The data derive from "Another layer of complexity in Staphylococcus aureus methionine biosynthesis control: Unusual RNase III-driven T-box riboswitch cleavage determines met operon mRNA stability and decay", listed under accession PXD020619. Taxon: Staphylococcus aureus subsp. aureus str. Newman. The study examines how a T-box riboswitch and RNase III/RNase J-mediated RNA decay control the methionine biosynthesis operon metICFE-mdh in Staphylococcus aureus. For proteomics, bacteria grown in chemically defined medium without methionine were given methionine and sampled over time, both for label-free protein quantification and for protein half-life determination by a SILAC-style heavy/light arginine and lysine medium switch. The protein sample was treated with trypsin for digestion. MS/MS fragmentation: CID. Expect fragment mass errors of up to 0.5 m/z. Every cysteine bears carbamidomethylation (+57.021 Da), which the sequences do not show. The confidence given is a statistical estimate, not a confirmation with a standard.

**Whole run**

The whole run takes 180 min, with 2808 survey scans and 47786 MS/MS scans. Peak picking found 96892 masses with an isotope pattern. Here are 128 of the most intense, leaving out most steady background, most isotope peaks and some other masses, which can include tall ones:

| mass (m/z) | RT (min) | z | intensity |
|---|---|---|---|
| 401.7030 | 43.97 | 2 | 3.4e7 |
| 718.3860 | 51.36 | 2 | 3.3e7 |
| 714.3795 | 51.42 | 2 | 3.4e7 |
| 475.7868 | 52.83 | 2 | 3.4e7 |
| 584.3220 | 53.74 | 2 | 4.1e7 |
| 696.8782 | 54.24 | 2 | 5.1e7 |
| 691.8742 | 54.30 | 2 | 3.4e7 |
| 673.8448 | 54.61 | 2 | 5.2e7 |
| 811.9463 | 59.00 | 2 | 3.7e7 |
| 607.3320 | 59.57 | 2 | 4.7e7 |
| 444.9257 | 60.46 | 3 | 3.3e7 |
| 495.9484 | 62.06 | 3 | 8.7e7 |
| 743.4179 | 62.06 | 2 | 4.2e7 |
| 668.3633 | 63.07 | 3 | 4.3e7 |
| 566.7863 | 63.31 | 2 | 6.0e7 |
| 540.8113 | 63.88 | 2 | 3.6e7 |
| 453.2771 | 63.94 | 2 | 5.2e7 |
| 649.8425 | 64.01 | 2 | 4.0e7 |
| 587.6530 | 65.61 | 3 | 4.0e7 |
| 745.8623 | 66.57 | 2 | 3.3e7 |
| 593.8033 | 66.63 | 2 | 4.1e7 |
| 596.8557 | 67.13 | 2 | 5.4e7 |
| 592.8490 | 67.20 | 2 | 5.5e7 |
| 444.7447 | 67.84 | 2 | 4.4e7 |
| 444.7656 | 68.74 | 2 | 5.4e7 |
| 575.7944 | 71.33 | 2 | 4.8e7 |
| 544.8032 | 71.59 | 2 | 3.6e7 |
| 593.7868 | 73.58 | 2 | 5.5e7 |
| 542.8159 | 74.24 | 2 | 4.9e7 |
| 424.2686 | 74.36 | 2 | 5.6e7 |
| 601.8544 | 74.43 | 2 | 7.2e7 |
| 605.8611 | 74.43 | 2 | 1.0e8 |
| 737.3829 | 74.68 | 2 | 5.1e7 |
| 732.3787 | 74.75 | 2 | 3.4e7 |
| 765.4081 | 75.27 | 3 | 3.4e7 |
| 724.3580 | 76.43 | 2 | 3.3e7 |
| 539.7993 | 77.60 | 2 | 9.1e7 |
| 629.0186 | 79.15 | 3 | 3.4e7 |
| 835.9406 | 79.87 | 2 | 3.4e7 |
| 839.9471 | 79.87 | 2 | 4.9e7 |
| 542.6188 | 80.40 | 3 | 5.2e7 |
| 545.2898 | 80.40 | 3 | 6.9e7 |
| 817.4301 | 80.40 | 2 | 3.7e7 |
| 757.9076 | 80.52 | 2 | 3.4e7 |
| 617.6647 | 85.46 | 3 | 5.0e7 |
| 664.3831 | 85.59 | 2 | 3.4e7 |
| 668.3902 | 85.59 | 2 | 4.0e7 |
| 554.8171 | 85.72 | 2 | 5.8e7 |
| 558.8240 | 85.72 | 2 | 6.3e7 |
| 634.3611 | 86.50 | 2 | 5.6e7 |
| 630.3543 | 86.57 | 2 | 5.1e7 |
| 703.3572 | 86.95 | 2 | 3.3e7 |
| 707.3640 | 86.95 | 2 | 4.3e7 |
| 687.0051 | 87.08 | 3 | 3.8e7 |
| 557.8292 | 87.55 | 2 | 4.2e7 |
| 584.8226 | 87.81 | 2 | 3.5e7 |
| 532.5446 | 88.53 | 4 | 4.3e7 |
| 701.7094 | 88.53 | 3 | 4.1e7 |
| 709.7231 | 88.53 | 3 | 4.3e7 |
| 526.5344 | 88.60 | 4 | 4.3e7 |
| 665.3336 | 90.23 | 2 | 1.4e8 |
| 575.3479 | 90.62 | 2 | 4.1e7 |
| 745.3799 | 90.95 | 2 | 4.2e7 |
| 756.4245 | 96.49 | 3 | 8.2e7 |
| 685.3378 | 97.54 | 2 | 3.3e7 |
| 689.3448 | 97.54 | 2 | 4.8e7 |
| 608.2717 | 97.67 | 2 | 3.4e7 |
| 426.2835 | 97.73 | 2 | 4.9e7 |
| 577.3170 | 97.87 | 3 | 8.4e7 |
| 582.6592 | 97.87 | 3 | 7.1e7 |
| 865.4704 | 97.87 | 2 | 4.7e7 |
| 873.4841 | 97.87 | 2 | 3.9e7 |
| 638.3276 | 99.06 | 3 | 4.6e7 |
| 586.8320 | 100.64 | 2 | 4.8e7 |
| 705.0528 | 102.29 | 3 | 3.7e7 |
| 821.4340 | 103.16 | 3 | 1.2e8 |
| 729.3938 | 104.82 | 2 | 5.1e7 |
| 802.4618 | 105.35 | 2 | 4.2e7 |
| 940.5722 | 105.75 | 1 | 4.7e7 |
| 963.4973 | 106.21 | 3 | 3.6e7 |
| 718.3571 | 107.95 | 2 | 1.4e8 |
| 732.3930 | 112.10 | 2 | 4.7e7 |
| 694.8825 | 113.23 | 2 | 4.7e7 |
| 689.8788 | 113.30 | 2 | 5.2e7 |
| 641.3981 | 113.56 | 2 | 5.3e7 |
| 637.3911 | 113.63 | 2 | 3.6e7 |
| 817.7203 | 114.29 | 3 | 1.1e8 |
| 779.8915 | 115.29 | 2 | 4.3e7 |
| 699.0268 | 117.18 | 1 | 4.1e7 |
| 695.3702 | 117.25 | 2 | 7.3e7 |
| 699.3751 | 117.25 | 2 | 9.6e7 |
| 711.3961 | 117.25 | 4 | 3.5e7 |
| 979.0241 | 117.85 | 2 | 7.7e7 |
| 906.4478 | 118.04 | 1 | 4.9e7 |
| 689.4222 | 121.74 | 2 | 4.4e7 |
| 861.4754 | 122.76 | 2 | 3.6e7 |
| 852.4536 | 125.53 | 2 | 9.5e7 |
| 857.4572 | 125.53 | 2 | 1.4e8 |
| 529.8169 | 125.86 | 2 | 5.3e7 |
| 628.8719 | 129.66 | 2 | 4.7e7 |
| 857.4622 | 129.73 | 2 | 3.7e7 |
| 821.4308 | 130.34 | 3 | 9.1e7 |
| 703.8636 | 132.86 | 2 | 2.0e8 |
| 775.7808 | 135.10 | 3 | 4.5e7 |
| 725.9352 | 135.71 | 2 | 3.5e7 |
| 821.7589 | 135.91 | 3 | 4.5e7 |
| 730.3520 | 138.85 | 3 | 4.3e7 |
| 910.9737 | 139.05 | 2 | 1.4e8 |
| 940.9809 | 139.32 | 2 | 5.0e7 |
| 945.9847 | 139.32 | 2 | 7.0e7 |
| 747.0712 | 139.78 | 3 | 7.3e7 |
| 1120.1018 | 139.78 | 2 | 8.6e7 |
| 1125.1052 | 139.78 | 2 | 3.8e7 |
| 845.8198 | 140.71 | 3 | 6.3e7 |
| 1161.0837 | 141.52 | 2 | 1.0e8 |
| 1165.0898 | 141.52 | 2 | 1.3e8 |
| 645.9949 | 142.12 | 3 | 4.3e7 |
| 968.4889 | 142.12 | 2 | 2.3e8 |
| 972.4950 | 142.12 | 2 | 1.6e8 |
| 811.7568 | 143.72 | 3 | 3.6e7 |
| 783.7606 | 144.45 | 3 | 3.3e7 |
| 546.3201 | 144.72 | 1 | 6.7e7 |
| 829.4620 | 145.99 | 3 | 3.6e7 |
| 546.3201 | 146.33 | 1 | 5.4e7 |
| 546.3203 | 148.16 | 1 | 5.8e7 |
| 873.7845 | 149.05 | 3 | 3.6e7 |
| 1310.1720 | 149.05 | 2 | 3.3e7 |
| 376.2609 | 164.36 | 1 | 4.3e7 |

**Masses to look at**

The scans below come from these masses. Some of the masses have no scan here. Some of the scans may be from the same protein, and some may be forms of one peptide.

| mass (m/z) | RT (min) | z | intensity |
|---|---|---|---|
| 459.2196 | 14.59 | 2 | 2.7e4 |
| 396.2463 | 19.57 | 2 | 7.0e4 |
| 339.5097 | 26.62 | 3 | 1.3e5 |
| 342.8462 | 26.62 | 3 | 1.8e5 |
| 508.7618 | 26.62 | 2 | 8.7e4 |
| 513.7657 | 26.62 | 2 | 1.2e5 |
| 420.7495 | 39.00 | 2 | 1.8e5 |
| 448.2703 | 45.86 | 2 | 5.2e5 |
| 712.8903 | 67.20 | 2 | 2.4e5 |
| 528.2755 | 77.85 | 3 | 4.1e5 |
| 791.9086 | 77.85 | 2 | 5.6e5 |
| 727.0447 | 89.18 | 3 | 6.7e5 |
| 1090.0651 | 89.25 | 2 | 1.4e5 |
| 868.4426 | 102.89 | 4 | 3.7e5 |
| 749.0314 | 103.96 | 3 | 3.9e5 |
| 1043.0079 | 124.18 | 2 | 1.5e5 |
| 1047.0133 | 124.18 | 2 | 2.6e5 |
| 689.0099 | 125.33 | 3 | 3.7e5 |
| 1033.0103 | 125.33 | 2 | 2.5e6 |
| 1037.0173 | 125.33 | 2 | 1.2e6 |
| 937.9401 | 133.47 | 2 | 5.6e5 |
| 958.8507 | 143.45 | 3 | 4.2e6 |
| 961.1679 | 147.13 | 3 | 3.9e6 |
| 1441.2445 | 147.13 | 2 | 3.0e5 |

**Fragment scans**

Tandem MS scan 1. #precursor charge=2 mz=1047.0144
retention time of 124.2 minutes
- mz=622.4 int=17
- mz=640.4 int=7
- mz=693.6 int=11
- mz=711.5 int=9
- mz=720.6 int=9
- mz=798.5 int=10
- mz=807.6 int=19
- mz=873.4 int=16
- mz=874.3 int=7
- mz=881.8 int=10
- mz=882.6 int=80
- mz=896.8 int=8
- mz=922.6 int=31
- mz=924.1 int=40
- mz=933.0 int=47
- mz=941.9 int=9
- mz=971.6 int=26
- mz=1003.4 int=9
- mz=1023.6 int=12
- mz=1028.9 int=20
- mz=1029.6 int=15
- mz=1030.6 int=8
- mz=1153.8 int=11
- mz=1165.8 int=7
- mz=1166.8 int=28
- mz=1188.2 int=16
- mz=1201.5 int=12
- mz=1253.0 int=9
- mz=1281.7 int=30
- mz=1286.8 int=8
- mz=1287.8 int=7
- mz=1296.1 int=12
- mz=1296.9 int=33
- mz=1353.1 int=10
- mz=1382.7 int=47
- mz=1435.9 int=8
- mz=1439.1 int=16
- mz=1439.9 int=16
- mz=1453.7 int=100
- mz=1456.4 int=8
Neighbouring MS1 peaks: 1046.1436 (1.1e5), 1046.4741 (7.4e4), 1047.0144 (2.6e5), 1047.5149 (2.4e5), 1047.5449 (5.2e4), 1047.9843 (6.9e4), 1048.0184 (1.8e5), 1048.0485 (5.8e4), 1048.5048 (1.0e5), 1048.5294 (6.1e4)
Peak labels:
720.6,y6
807.6,y7 +S
922.6,y8 +D
1166.8,y10 +LM
1281.7,y11 +D
1382.7,y12 +T
1453.7,y13 +A
882.6,y16 2+ +PNV
933.0,y17 2+ +T
640.4,b6
711.5,b7 +A
1286.8,b12
1435.9,y13-H2O
924.1,y17-H2O 2+
622.4,b6-H2O
693.6,b7-H2O
1023.6,b10-NH3
1287.8,b12 M+1
Proposed peptides: {"IDTPNVATDLMDSTSYITK(+8)": "99%"}
Protein: Capsular polysaccharide biosynthesis protein CapM (capM, A0A0H3K671)

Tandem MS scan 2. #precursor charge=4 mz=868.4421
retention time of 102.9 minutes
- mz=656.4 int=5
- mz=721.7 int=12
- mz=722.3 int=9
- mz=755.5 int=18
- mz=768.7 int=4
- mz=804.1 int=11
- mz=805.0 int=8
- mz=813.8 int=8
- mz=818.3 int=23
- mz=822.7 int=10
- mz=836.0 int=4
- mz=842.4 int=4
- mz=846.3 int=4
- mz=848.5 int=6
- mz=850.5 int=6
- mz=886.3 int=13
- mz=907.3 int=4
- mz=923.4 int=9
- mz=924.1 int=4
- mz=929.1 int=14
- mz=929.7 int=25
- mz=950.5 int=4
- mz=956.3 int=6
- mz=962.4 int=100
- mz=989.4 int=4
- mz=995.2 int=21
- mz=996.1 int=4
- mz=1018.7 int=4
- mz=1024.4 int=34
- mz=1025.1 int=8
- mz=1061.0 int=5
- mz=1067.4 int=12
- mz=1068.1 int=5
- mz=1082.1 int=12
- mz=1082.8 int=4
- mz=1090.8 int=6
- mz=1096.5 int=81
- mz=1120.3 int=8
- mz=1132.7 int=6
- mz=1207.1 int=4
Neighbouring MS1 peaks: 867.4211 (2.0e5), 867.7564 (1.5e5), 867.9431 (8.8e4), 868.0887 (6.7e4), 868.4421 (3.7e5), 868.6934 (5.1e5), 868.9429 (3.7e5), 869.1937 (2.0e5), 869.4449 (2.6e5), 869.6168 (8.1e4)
Peak labels:
1082.1,y18 2+
1132.7,y19 2+ +T
755.5,y19 3+
886.3,y22 3+ +NMF
962.4,y24 3+ +VE
995.2,y25 3+ +V
1024.4,y26 3+ +S
1067.4,y27 3+ +E
1096.5,y28 3+ or b29 3+
Proposed peptides: {"LASESVVENMFTPVHDDNLK(+8)NEVIEAK(+8)PYR(+10)": "80%", "none of these": "20%"}
Protein: Conserved virulence factor B (cvfB, Q99U93), if the peptide is right

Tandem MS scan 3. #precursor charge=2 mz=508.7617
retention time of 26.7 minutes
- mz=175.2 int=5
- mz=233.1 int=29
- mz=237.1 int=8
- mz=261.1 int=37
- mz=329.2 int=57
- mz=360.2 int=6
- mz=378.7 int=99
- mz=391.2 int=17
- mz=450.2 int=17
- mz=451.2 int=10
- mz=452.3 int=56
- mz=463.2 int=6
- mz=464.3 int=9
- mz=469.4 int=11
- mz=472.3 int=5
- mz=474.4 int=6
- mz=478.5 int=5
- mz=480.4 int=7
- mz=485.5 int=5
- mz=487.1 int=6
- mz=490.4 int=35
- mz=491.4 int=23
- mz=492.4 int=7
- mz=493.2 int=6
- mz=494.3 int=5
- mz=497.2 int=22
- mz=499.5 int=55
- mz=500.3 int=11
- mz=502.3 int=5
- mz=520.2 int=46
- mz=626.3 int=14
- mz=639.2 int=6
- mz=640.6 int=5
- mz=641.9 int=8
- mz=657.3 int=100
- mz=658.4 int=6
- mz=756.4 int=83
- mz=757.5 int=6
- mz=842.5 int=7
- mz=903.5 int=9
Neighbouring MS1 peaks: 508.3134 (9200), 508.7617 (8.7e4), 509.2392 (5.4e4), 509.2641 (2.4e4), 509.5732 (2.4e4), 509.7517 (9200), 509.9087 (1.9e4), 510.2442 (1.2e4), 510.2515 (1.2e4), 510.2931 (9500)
Peak labels:
175.2,y1 +R
391.2,y3 +SE
520.2,y4 +E
657.3,y5 +H
329.2,y5 2+
756.4,y6 +V
378.7,y6 2+
903.5,y7 +F
452.3,y7 2+
261.1,b2 +IF
360.2,b3 +V
497.2,b4 +H
626.3,b5 +E
842.5,b7 +SE
502.3,y4-H2O
639.2,y5-H2O
233.1,a2
469.4,a4
499.5,precursor-H2O 2+
658.4,y5 M+1
757.5,y6 M+1
Proposed peptides: {"IFVHESER": "99%"}
Protein: Conserved virulence factor B (cvfB, Q99U93)

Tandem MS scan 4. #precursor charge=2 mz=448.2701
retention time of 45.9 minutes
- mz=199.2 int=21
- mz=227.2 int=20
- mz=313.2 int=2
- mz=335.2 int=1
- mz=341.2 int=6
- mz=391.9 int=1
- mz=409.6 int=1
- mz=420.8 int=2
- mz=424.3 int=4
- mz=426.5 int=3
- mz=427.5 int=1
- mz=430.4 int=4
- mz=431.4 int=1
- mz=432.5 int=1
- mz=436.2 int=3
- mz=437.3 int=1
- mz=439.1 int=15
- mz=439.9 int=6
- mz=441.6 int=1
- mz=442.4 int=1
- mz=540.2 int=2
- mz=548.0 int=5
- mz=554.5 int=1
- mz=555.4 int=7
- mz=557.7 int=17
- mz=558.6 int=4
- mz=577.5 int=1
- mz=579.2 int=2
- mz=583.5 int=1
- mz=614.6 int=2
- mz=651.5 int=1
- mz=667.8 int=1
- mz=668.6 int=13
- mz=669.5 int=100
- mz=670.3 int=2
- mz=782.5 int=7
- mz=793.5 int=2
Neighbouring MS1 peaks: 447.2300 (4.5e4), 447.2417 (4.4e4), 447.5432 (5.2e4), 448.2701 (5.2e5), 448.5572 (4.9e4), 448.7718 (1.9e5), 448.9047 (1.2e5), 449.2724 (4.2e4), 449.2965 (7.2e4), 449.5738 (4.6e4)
Peak labels:
669.5,y6
782.5,y7 +I
227.2,b2 +II
341.2,b3 +N
424.3,y4-H2O
436.2,b4-H2O
199.2,a2
426.5,a4
439.1,precursor-H2O 2+
670.3,y6 M+1
Proposed peptides: {"IINIETGK(+8)": "99%"}
Protein: Conserved virulence factor B (cvfB, Q99U93)

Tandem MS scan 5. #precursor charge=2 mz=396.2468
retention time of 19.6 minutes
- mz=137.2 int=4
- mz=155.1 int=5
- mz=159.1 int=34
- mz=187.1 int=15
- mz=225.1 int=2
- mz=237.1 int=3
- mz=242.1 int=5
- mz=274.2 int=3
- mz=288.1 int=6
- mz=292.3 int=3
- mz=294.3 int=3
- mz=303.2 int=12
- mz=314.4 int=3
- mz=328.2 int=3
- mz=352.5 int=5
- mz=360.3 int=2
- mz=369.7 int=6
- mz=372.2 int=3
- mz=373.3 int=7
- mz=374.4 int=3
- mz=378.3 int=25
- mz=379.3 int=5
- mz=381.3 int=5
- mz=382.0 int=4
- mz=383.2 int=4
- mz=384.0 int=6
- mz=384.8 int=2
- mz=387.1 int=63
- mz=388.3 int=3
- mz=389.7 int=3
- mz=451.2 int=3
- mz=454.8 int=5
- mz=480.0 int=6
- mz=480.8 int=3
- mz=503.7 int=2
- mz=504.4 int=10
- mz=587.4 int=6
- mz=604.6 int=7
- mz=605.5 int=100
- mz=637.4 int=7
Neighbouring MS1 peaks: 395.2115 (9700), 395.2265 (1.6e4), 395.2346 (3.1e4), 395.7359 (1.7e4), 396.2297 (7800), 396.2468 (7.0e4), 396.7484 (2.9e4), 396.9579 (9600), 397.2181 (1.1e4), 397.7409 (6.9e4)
Peak labels:
155.1,y1 +K(+8)
292.3,y2 +H
504.4,y4 +LV
605.5,y5 +T
303.2,y5 2+
187.1,b2 +SV
637.4,b6
137.2,y1-H2O
274.2,y2-H2O
587.4,y5-H2O
383.2,b4-H2O
159.1,a2
387.1,precursor-H2O 2+
Proposed peptides: {"SVTLVHK(+8)": "99%"}
Protein: Isocitrate dehydrogenase [NADP] (icd, P65099)

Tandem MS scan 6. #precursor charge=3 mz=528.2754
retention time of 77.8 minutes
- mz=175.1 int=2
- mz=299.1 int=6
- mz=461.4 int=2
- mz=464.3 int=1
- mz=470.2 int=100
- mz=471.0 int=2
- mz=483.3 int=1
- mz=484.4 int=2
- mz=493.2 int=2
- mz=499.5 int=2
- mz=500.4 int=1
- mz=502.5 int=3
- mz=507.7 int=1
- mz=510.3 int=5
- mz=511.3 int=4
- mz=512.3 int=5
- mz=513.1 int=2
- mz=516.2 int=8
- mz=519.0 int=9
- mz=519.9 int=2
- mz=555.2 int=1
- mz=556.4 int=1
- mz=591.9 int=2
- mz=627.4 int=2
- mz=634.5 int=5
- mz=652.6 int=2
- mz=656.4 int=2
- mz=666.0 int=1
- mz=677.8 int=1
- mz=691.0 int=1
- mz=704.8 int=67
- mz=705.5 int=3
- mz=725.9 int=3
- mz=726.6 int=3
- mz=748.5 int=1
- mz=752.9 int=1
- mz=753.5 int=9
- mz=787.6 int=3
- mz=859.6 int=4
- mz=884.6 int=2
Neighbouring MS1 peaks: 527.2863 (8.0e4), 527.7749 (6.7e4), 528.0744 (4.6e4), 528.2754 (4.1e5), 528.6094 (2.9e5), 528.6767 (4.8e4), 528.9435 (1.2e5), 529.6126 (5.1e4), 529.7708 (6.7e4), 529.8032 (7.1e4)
Peak labels:
634.5,y5
591.9,y10 2+
704.8,y12 2+ +PE
175.1,b2 +SS
470.2,y12 3+ or y4-NH3
Proposed peptides: {"SSPEAIK(+8)EVFNMSK(+8)": "99%"}
Protein: Conserved virulence factor B (cvfB, Q99U93)

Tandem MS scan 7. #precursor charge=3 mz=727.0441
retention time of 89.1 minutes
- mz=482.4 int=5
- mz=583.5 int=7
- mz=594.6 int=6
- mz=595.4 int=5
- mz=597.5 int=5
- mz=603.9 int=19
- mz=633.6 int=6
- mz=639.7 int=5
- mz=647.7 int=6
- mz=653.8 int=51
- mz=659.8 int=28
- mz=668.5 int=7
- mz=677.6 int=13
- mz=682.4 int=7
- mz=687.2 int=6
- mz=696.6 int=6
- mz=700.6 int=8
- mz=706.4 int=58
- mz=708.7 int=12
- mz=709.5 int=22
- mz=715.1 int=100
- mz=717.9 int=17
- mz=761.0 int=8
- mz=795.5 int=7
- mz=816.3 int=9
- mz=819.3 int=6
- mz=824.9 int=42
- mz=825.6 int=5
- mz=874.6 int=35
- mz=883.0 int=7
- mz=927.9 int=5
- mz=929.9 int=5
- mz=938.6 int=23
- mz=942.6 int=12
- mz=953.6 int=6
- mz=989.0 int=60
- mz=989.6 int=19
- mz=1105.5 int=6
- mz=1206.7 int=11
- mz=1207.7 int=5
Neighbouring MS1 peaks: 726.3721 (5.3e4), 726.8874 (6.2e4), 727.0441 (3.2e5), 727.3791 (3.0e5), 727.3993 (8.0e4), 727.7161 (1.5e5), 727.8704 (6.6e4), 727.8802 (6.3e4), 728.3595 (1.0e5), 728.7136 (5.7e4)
Peak labels:
482.4,y8 2+
639.7,y11 2+ +ISD
696.6,y12 2+ +L
761.0,y13 2+ +E
824.9,y14 2+ +Q
874.6,y15 2+ +V
938.6,y16 2+ +Q
989.0,y17 2+ +T
659.8,y17 3+
953.6,b17-H2O 2+
816.3,y14-H2O 2+ or y14-NH3 2+
Proposed peptides: {"TTTQVQELISDDK(+8)VDEIAR(+10)": "99%"}
Protein: DNA repair protein RecN (recN, A0A0H3KCW4)

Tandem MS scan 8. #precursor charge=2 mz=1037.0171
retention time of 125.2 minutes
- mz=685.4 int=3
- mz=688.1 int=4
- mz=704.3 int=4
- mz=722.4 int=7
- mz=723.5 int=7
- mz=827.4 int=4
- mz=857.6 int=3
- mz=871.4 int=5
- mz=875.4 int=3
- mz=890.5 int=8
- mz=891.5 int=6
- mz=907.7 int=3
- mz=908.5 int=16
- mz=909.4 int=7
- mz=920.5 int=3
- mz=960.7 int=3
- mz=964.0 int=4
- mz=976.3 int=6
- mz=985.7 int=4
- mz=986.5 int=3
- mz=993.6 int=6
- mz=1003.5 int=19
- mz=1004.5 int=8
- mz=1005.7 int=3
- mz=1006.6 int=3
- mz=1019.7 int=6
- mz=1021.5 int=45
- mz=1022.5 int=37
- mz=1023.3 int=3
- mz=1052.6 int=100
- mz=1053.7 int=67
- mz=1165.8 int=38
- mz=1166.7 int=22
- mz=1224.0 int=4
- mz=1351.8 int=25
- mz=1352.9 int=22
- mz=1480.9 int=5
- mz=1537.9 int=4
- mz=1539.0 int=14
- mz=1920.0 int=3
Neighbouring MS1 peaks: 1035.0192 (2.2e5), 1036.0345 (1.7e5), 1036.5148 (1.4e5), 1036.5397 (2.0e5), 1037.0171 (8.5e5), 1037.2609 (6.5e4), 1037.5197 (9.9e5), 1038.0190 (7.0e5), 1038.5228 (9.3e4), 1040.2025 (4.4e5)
Peak labels:
827.4,y7
1052.6,y9 +PQ
1165.8,y10 +L
1351.8,y11 +W
1480.9,y12 +E
1537.9,y13 +G
722.4,b7
908.5,b8 +W
1021.5,b9 +L
704.3,b7-H2O
890.5,b8-H2O
1003.5,b9-H2O
909.4,b8 M+1
1004.5,b9-H2O M+1
1053.7,y9 M+1
1166.7,y10 M+1
1352.9,y11 M+1
Proposed peptides: {"AFDTTGEWLPQETLDTIK(+8)": "90%"}
Protein: Isocitrate dehydrogenase [NADP] (icd, P65099)

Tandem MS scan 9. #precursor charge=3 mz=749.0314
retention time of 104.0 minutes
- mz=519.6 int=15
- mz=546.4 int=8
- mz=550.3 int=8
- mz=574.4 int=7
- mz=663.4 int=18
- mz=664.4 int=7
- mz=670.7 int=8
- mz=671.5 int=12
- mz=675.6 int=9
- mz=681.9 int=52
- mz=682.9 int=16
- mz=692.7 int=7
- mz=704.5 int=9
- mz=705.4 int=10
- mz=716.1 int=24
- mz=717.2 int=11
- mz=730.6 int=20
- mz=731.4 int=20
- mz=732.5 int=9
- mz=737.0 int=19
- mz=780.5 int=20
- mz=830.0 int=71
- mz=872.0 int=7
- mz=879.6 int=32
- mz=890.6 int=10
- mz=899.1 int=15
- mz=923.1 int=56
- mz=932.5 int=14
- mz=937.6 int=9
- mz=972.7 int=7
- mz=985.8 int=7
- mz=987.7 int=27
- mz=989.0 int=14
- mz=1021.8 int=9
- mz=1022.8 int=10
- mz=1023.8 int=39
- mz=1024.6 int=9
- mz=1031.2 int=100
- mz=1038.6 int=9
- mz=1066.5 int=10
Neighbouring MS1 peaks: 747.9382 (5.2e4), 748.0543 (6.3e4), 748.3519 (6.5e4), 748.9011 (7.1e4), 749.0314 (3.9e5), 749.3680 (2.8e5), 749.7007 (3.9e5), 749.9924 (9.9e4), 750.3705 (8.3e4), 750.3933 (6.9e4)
Peak labels:
937.6,y8
1038.6,y9 +T
716.1,y12 2+ +NMF
780.5,y13 2+ +E
830.0,y14 2+ +V
879.6,y15 2+ +V
923.1,y16 2+ +S
987.7,y17 2+ +E
1031.2,y18 2+ +S
1066.5,y19 2+ +A
Proposed peptides: {"LASESVVENMFTPVHDDNLK": "99%"}
Protein: Conserved virulence factor B (cvfB, Q99U93)

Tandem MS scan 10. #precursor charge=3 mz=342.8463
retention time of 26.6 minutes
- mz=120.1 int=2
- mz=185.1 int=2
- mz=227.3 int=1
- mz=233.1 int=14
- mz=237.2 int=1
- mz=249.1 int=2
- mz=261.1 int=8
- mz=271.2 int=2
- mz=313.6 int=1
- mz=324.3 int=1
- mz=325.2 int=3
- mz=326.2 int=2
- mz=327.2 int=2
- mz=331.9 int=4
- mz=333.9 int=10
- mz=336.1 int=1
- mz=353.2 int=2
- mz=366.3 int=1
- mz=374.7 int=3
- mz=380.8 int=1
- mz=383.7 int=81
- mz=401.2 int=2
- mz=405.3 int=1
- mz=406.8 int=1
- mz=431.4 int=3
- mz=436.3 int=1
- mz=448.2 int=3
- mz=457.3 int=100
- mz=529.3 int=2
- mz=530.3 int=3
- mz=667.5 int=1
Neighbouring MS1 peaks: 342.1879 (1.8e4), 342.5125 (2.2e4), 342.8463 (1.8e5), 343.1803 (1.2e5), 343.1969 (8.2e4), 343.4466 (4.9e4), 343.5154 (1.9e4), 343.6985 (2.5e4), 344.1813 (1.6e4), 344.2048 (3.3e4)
Against scan 3, this peptide measures about 10.01 Da heavier. The peaks in common include that scan's b2. Shifted by that mass, divided by the ion's charge: scan 3's y4 to 530.3, y5 2+ to 333.9, y6 2+ to 383.7, y7 2+ to 457.3.
Peak labels:
530.3,y4
333.9,y5 2+ +H
383.7,y6 2+ +V
457.3,y7 2+ +F
261.1,b2 +IF
325.2,y5-H2O 2+
374.7,y6-H2O 2+
448.2,y7-H2O 2+
233.1,a2
Proposed peptides: {"IFVHESER(+10)": "99%"}
Protein: Conserved virulence factor B (cvfB, Q99U93)

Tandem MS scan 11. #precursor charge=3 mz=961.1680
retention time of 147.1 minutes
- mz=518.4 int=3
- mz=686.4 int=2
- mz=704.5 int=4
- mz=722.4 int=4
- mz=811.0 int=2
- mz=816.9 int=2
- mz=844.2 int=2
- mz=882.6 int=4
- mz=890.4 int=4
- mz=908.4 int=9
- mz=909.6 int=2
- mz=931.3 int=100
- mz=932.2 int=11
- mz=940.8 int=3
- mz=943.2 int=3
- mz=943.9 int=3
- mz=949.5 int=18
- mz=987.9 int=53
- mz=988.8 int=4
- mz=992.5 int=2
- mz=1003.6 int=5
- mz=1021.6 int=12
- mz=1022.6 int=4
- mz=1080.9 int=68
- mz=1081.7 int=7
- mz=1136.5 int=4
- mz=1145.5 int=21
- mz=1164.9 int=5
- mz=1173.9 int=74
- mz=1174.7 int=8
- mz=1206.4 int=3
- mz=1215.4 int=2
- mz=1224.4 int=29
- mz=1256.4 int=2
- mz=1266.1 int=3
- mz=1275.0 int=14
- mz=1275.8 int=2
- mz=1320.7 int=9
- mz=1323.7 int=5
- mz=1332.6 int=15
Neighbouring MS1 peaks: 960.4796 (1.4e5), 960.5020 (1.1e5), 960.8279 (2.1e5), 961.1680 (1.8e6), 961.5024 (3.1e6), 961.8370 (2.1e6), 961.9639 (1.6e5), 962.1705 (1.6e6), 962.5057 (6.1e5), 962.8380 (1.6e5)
Compared with scan 8, the neutral mass is about 808.46 Da heavier. The peaks in common include scan 8's b7, b8 and b9.
Peak labels:
931.3,y16 2+
987.9,y17 2+ +L
1080.9,y18 2+ +W
1145.5,y19 2+ +E
1173.9,y20 2+ +G
1224.4,y21 2+ +T
1275.0,y22 2+ +T
1332.6,y23 2+ +D
722.4,b7
908.4,b8 +W
1021.6,b9 +L
518.4,b5-H2O
704.5,b7-H2O
890.4,b8-H2O
1003.6,b9-H2O
909.6,b8 M+1
1022.6,b9 M+1
Proposed peptides: {"AFDTTGEWLPQETLDTIKEYLIAVK": "90%"}
Protein: Isocitrate dehydrogenase [NADP] (icd, P65099)

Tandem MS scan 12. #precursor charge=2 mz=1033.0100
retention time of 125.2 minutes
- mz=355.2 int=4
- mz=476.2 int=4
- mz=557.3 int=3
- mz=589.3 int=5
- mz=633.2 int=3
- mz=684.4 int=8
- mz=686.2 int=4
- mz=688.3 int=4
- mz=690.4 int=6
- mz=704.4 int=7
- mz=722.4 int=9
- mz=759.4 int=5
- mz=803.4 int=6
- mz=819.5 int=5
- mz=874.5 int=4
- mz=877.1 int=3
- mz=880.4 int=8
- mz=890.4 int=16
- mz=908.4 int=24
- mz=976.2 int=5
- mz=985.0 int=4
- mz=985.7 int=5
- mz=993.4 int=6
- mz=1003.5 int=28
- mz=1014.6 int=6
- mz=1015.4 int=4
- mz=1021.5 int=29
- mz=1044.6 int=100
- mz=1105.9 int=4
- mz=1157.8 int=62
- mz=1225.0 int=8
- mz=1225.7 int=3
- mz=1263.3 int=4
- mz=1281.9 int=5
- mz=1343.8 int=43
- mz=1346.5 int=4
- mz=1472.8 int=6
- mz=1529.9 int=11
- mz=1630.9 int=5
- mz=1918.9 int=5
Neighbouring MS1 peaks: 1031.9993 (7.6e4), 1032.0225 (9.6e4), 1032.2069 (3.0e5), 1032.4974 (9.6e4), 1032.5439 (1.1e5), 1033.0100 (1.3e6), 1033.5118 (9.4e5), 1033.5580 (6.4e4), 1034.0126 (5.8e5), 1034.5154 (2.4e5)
Compared with scan 8, this peptide measures about 8.01 Da lighter. Shared peaks include scan 8's b7, b8 and b9. Moved by the same mass: scan 8's y7 to 819.5, y9 to 1044.6, y10 to 1157.8, y11 to 1343.8, y12 to 1472.8.
Peak labels:
476.2,y4
589.3,y5 +L
690.4,y6 +T
819.5,y7 +E
1044.6,y9 +PQ
1157.8,y10 +L
1343.8,y11 +W
1472.8,y12 +E
1529.9,y13 +G
1630.9,y14 +T
722.4,b7
908.4,b8 +W
1021.5,b9 +L
1918.9,b17
704.4,b7-H2O
890.4,b8-H2O
1003.5,b9-H2O
880.4,a8
993.4,a9
Proposed peptides: {"AFDTTGEWLPQETLDTIK": "99%"}
Protein: Isocitrate dehydrogenase [NADP] (icd, P65099)

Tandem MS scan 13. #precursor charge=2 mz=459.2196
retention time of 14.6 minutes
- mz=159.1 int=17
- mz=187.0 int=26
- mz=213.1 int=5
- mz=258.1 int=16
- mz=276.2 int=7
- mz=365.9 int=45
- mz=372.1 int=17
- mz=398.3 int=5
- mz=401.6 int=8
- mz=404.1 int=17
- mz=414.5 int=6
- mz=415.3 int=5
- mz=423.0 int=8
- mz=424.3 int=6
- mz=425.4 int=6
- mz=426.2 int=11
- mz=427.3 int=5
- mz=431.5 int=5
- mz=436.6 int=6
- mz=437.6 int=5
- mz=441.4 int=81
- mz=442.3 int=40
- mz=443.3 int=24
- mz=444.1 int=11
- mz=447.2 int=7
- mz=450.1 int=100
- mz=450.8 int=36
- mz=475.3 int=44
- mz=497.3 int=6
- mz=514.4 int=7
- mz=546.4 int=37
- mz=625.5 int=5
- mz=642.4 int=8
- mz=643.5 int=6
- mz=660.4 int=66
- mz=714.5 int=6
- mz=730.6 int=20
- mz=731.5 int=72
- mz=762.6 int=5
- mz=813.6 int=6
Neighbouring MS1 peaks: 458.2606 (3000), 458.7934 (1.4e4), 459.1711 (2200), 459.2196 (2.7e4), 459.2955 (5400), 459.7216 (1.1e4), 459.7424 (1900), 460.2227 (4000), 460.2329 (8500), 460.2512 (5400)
Peak labels:
276.2,y2 +EK
404.1,y3 +Q
475.3,y4 +A
546.4,y5 +A
660.4,y6 +N
731.5,y7 +A
187.0,b2 +DA
258.1,b3 +A
372.1,b4 +N
514.4,b6 +AA
714.5,y7-NH3
426.2,b5-NH3
497.3,b6-NH3
159.1,a2
450.1,precursor-H2O 2+
Proposed peptides: {"DAANAAQEK": "99%"}
Protein: Isocitrate dehydrogenase [NADP] (icd, P65099)

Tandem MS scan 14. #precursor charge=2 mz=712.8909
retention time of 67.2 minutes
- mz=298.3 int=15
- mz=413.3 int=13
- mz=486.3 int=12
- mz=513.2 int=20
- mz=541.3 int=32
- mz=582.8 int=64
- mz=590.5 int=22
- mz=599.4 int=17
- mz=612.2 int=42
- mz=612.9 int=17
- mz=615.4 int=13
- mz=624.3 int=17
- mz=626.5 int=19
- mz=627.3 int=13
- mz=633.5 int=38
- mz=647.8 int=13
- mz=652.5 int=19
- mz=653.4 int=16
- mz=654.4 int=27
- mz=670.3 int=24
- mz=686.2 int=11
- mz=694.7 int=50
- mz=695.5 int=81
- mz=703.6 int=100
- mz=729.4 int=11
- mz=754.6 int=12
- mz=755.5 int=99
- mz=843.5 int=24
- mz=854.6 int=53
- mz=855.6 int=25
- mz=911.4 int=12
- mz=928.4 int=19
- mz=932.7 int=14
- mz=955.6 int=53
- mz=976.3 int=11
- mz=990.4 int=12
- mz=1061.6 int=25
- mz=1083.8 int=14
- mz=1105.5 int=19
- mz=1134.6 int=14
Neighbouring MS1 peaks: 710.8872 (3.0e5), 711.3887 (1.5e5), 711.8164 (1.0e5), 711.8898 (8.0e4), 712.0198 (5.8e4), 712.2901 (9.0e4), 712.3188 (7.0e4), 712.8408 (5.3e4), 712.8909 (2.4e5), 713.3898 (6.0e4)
Peak labels:
298.3,y2 +LR(+10)
413.3,y3 +D
541.3,y4 +Q
654.4,y5 +L
755.5,y6 +T
854.6,y7 +V
955.6,y8 +T
1083.8,y9 +Q
599.4,y10 2+ +N
670.3,b6
703.6,precursor-H2O 2+
855.6,y7 M+1
Proposed peptides: {"INNQTVTLQDLR(+10)": "99%"}
Protein: DNA repair protein RecN (recN, A0A0H3KCW4)

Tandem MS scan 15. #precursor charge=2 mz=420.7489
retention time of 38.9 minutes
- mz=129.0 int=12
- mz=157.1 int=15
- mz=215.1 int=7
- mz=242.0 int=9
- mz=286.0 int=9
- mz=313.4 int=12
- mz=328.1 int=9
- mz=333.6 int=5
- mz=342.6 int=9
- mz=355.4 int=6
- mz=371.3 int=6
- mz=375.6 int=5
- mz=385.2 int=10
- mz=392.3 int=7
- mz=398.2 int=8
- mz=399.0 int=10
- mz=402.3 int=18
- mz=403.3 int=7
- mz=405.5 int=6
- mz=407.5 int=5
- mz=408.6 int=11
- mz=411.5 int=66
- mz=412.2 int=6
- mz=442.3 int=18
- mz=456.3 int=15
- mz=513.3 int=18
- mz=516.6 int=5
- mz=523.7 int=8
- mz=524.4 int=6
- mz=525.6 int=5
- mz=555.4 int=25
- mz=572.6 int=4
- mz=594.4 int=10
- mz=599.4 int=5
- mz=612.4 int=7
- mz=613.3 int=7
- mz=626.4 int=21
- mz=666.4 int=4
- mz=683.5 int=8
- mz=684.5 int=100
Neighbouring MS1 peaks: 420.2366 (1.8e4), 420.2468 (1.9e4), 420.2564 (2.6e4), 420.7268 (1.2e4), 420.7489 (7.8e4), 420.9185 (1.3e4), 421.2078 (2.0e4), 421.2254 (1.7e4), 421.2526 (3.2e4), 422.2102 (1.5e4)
Peak labels:
355.4,y3 +ISK(+8)
456.3,y4 +T
555.4,y5 +V
684.5,y6 +E
342.6,y6 2+
392.3,y7 2+ +V
157.1,b2 +GV
286.0,b3 +E
385.2,b4 +V
599.4,b6 +TI
666.4,y6-H2O
129.0,a2
411.5,precursor-H2O 2+
Proposed peptides: {"GVEVTISK(+8)": "99%"}
Protein: Adapter protein MecA (mecA, A6QFK8)

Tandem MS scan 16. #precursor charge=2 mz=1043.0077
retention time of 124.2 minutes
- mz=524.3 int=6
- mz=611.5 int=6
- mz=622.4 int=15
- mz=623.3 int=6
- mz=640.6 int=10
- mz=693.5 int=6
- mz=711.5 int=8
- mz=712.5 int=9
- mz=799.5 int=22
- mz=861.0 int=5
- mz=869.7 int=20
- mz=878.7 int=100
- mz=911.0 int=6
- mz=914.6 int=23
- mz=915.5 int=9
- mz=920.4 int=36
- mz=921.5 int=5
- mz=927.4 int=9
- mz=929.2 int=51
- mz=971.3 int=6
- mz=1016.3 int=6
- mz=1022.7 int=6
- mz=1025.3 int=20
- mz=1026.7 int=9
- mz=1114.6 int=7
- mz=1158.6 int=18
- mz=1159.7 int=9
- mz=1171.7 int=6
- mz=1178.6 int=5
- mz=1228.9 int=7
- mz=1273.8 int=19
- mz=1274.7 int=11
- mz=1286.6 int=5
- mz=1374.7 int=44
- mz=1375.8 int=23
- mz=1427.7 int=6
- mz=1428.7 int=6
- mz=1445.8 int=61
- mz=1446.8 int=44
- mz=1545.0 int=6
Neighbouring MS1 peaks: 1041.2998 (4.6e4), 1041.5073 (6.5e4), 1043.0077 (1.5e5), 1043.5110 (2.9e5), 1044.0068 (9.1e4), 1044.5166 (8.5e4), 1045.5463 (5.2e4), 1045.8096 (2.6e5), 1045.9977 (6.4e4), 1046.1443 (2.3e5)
Compared with scan 1, this peptide measures about 8.01 Da lighter. Shared peaks include that scan's b6, b7 and b12. Moved by the same mass: that scan's y6 to 712.5, y7 to 799.5, y8 to 914.6, y10 to 1158.6, y11 to 1273.8.
Peak labels:
611.5,y5
712.5,y6 +T
799.5,y7 +S
914.6,y8 +D
1158.6,y10 +LM
1273.8,y11 +D
1374.7,y12 +T
1445.8,y13 +A
878.7,y16 2+ +PNV
929.2,y17 2+ +T
640.6,b6
711.5,b7 +A
927.4,b9 +TD
1171.7,b11 +LM
1286.6,b12 +D
1427.7,y13-H2O
1428.7,y13-NH3
869.7,y16-H2O 2+
524.3,b5-NH3
622.4,b6-H2O
693.5,b7-H2O
1022.7,b10-H2O
915.5,y8 M+1
1159.7,y10 M+1
1274.7,y11 M+1
1375.8,y12 M+1
1446.8,y13 M+1
Proposed peptides: {"IDTPNVATDLMDSTSYITK": "99%"}
Protein: Capsular polysaccharide biosynthesis protein CapM (capM, A0A0H3K671)

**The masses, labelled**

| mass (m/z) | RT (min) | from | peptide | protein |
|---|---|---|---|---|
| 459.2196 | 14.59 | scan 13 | DAANAAQEK | icd |
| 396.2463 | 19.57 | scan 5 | SVTLVHK(+8) | icd |
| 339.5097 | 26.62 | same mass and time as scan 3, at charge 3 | IFVHESER | cvfB |
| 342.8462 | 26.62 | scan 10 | IFVHESER(+10) | cvfB |
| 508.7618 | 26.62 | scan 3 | IFVHESER | cvfB |
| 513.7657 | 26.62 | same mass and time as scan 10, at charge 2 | IFVHESER(+10) | cvfB |
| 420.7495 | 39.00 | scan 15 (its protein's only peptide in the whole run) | GVEVTISK(+8) | mecA (rests on one peptide) |
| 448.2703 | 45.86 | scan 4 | IINIETGK(+8) | cvfB |
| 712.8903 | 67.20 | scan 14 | INNQTVTLQDLR(+10) | recN |
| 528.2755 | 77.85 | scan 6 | SSPEAIK(+8)EVFNMSK(+8) | cvfB |
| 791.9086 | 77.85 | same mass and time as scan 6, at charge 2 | SSPEAIK(+8)EVFNMSK(+8) | cvfB |
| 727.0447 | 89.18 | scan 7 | TTTQVQELISDDK(+8)VDEIAR(+10) | recN |
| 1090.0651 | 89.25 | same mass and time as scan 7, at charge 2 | TTTQVQELISDDK(+8)VDEIAR(+10) | recN |
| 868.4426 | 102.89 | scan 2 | LASESVVENMFTPVHDDNLK(+8)NEVIEAK(+8)PYR(+10) (uncertain) | cvfB, if the peptide is right |
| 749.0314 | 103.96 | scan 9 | LASESVVENMFTPVHDDNLK | cvfB |
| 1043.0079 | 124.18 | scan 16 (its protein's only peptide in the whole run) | IDTPNVATDLMDSTSYITK | capM (rests on one peptide) |
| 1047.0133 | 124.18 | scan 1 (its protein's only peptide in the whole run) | IDTPNVATDLMDSTSYITK(+8) | capM (rests on one peptide) |
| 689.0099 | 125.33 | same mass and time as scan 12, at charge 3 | AFDTTGEWLPQETLDTIK | icd |
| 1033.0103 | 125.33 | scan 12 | AFDTTGEWLPQETLDTIK | icd |
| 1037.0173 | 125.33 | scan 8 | AFDTTGEWLPQETLDTIK(+8) | icd |
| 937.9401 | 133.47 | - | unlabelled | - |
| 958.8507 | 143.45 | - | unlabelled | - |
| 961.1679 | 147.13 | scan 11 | AFDTTGEWLPQETLDTIKEYLIAVK | icd |
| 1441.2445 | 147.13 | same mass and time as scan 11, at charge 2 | AFDTTGEWLPQETLDTIKEYLIAVK | icd |

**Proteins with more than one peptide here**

- Scans 3, 4, 6, 9 and 10: 4 peptides of Conserved virulence factor B (cvfB, Q99U93). These scans cover residues 139-158, 184-191, 250-263 and 278-285 of its 300 residues. Scan 2 may belong here too.
- Scans 5, 8, 11, 12 and 13: 4 peptides of Isocitrate dehydrogenase [NADP] (icd, P65099). These scans cover residues 66-90, 214-220 and 263-271 of its 422 residues.
- Scans 7 and 14: 2 peptides of DNA repair protein RecN (recN, A0A0H3KCW4). These scans cover residues 108-119 and 515-533 of its 559 residues.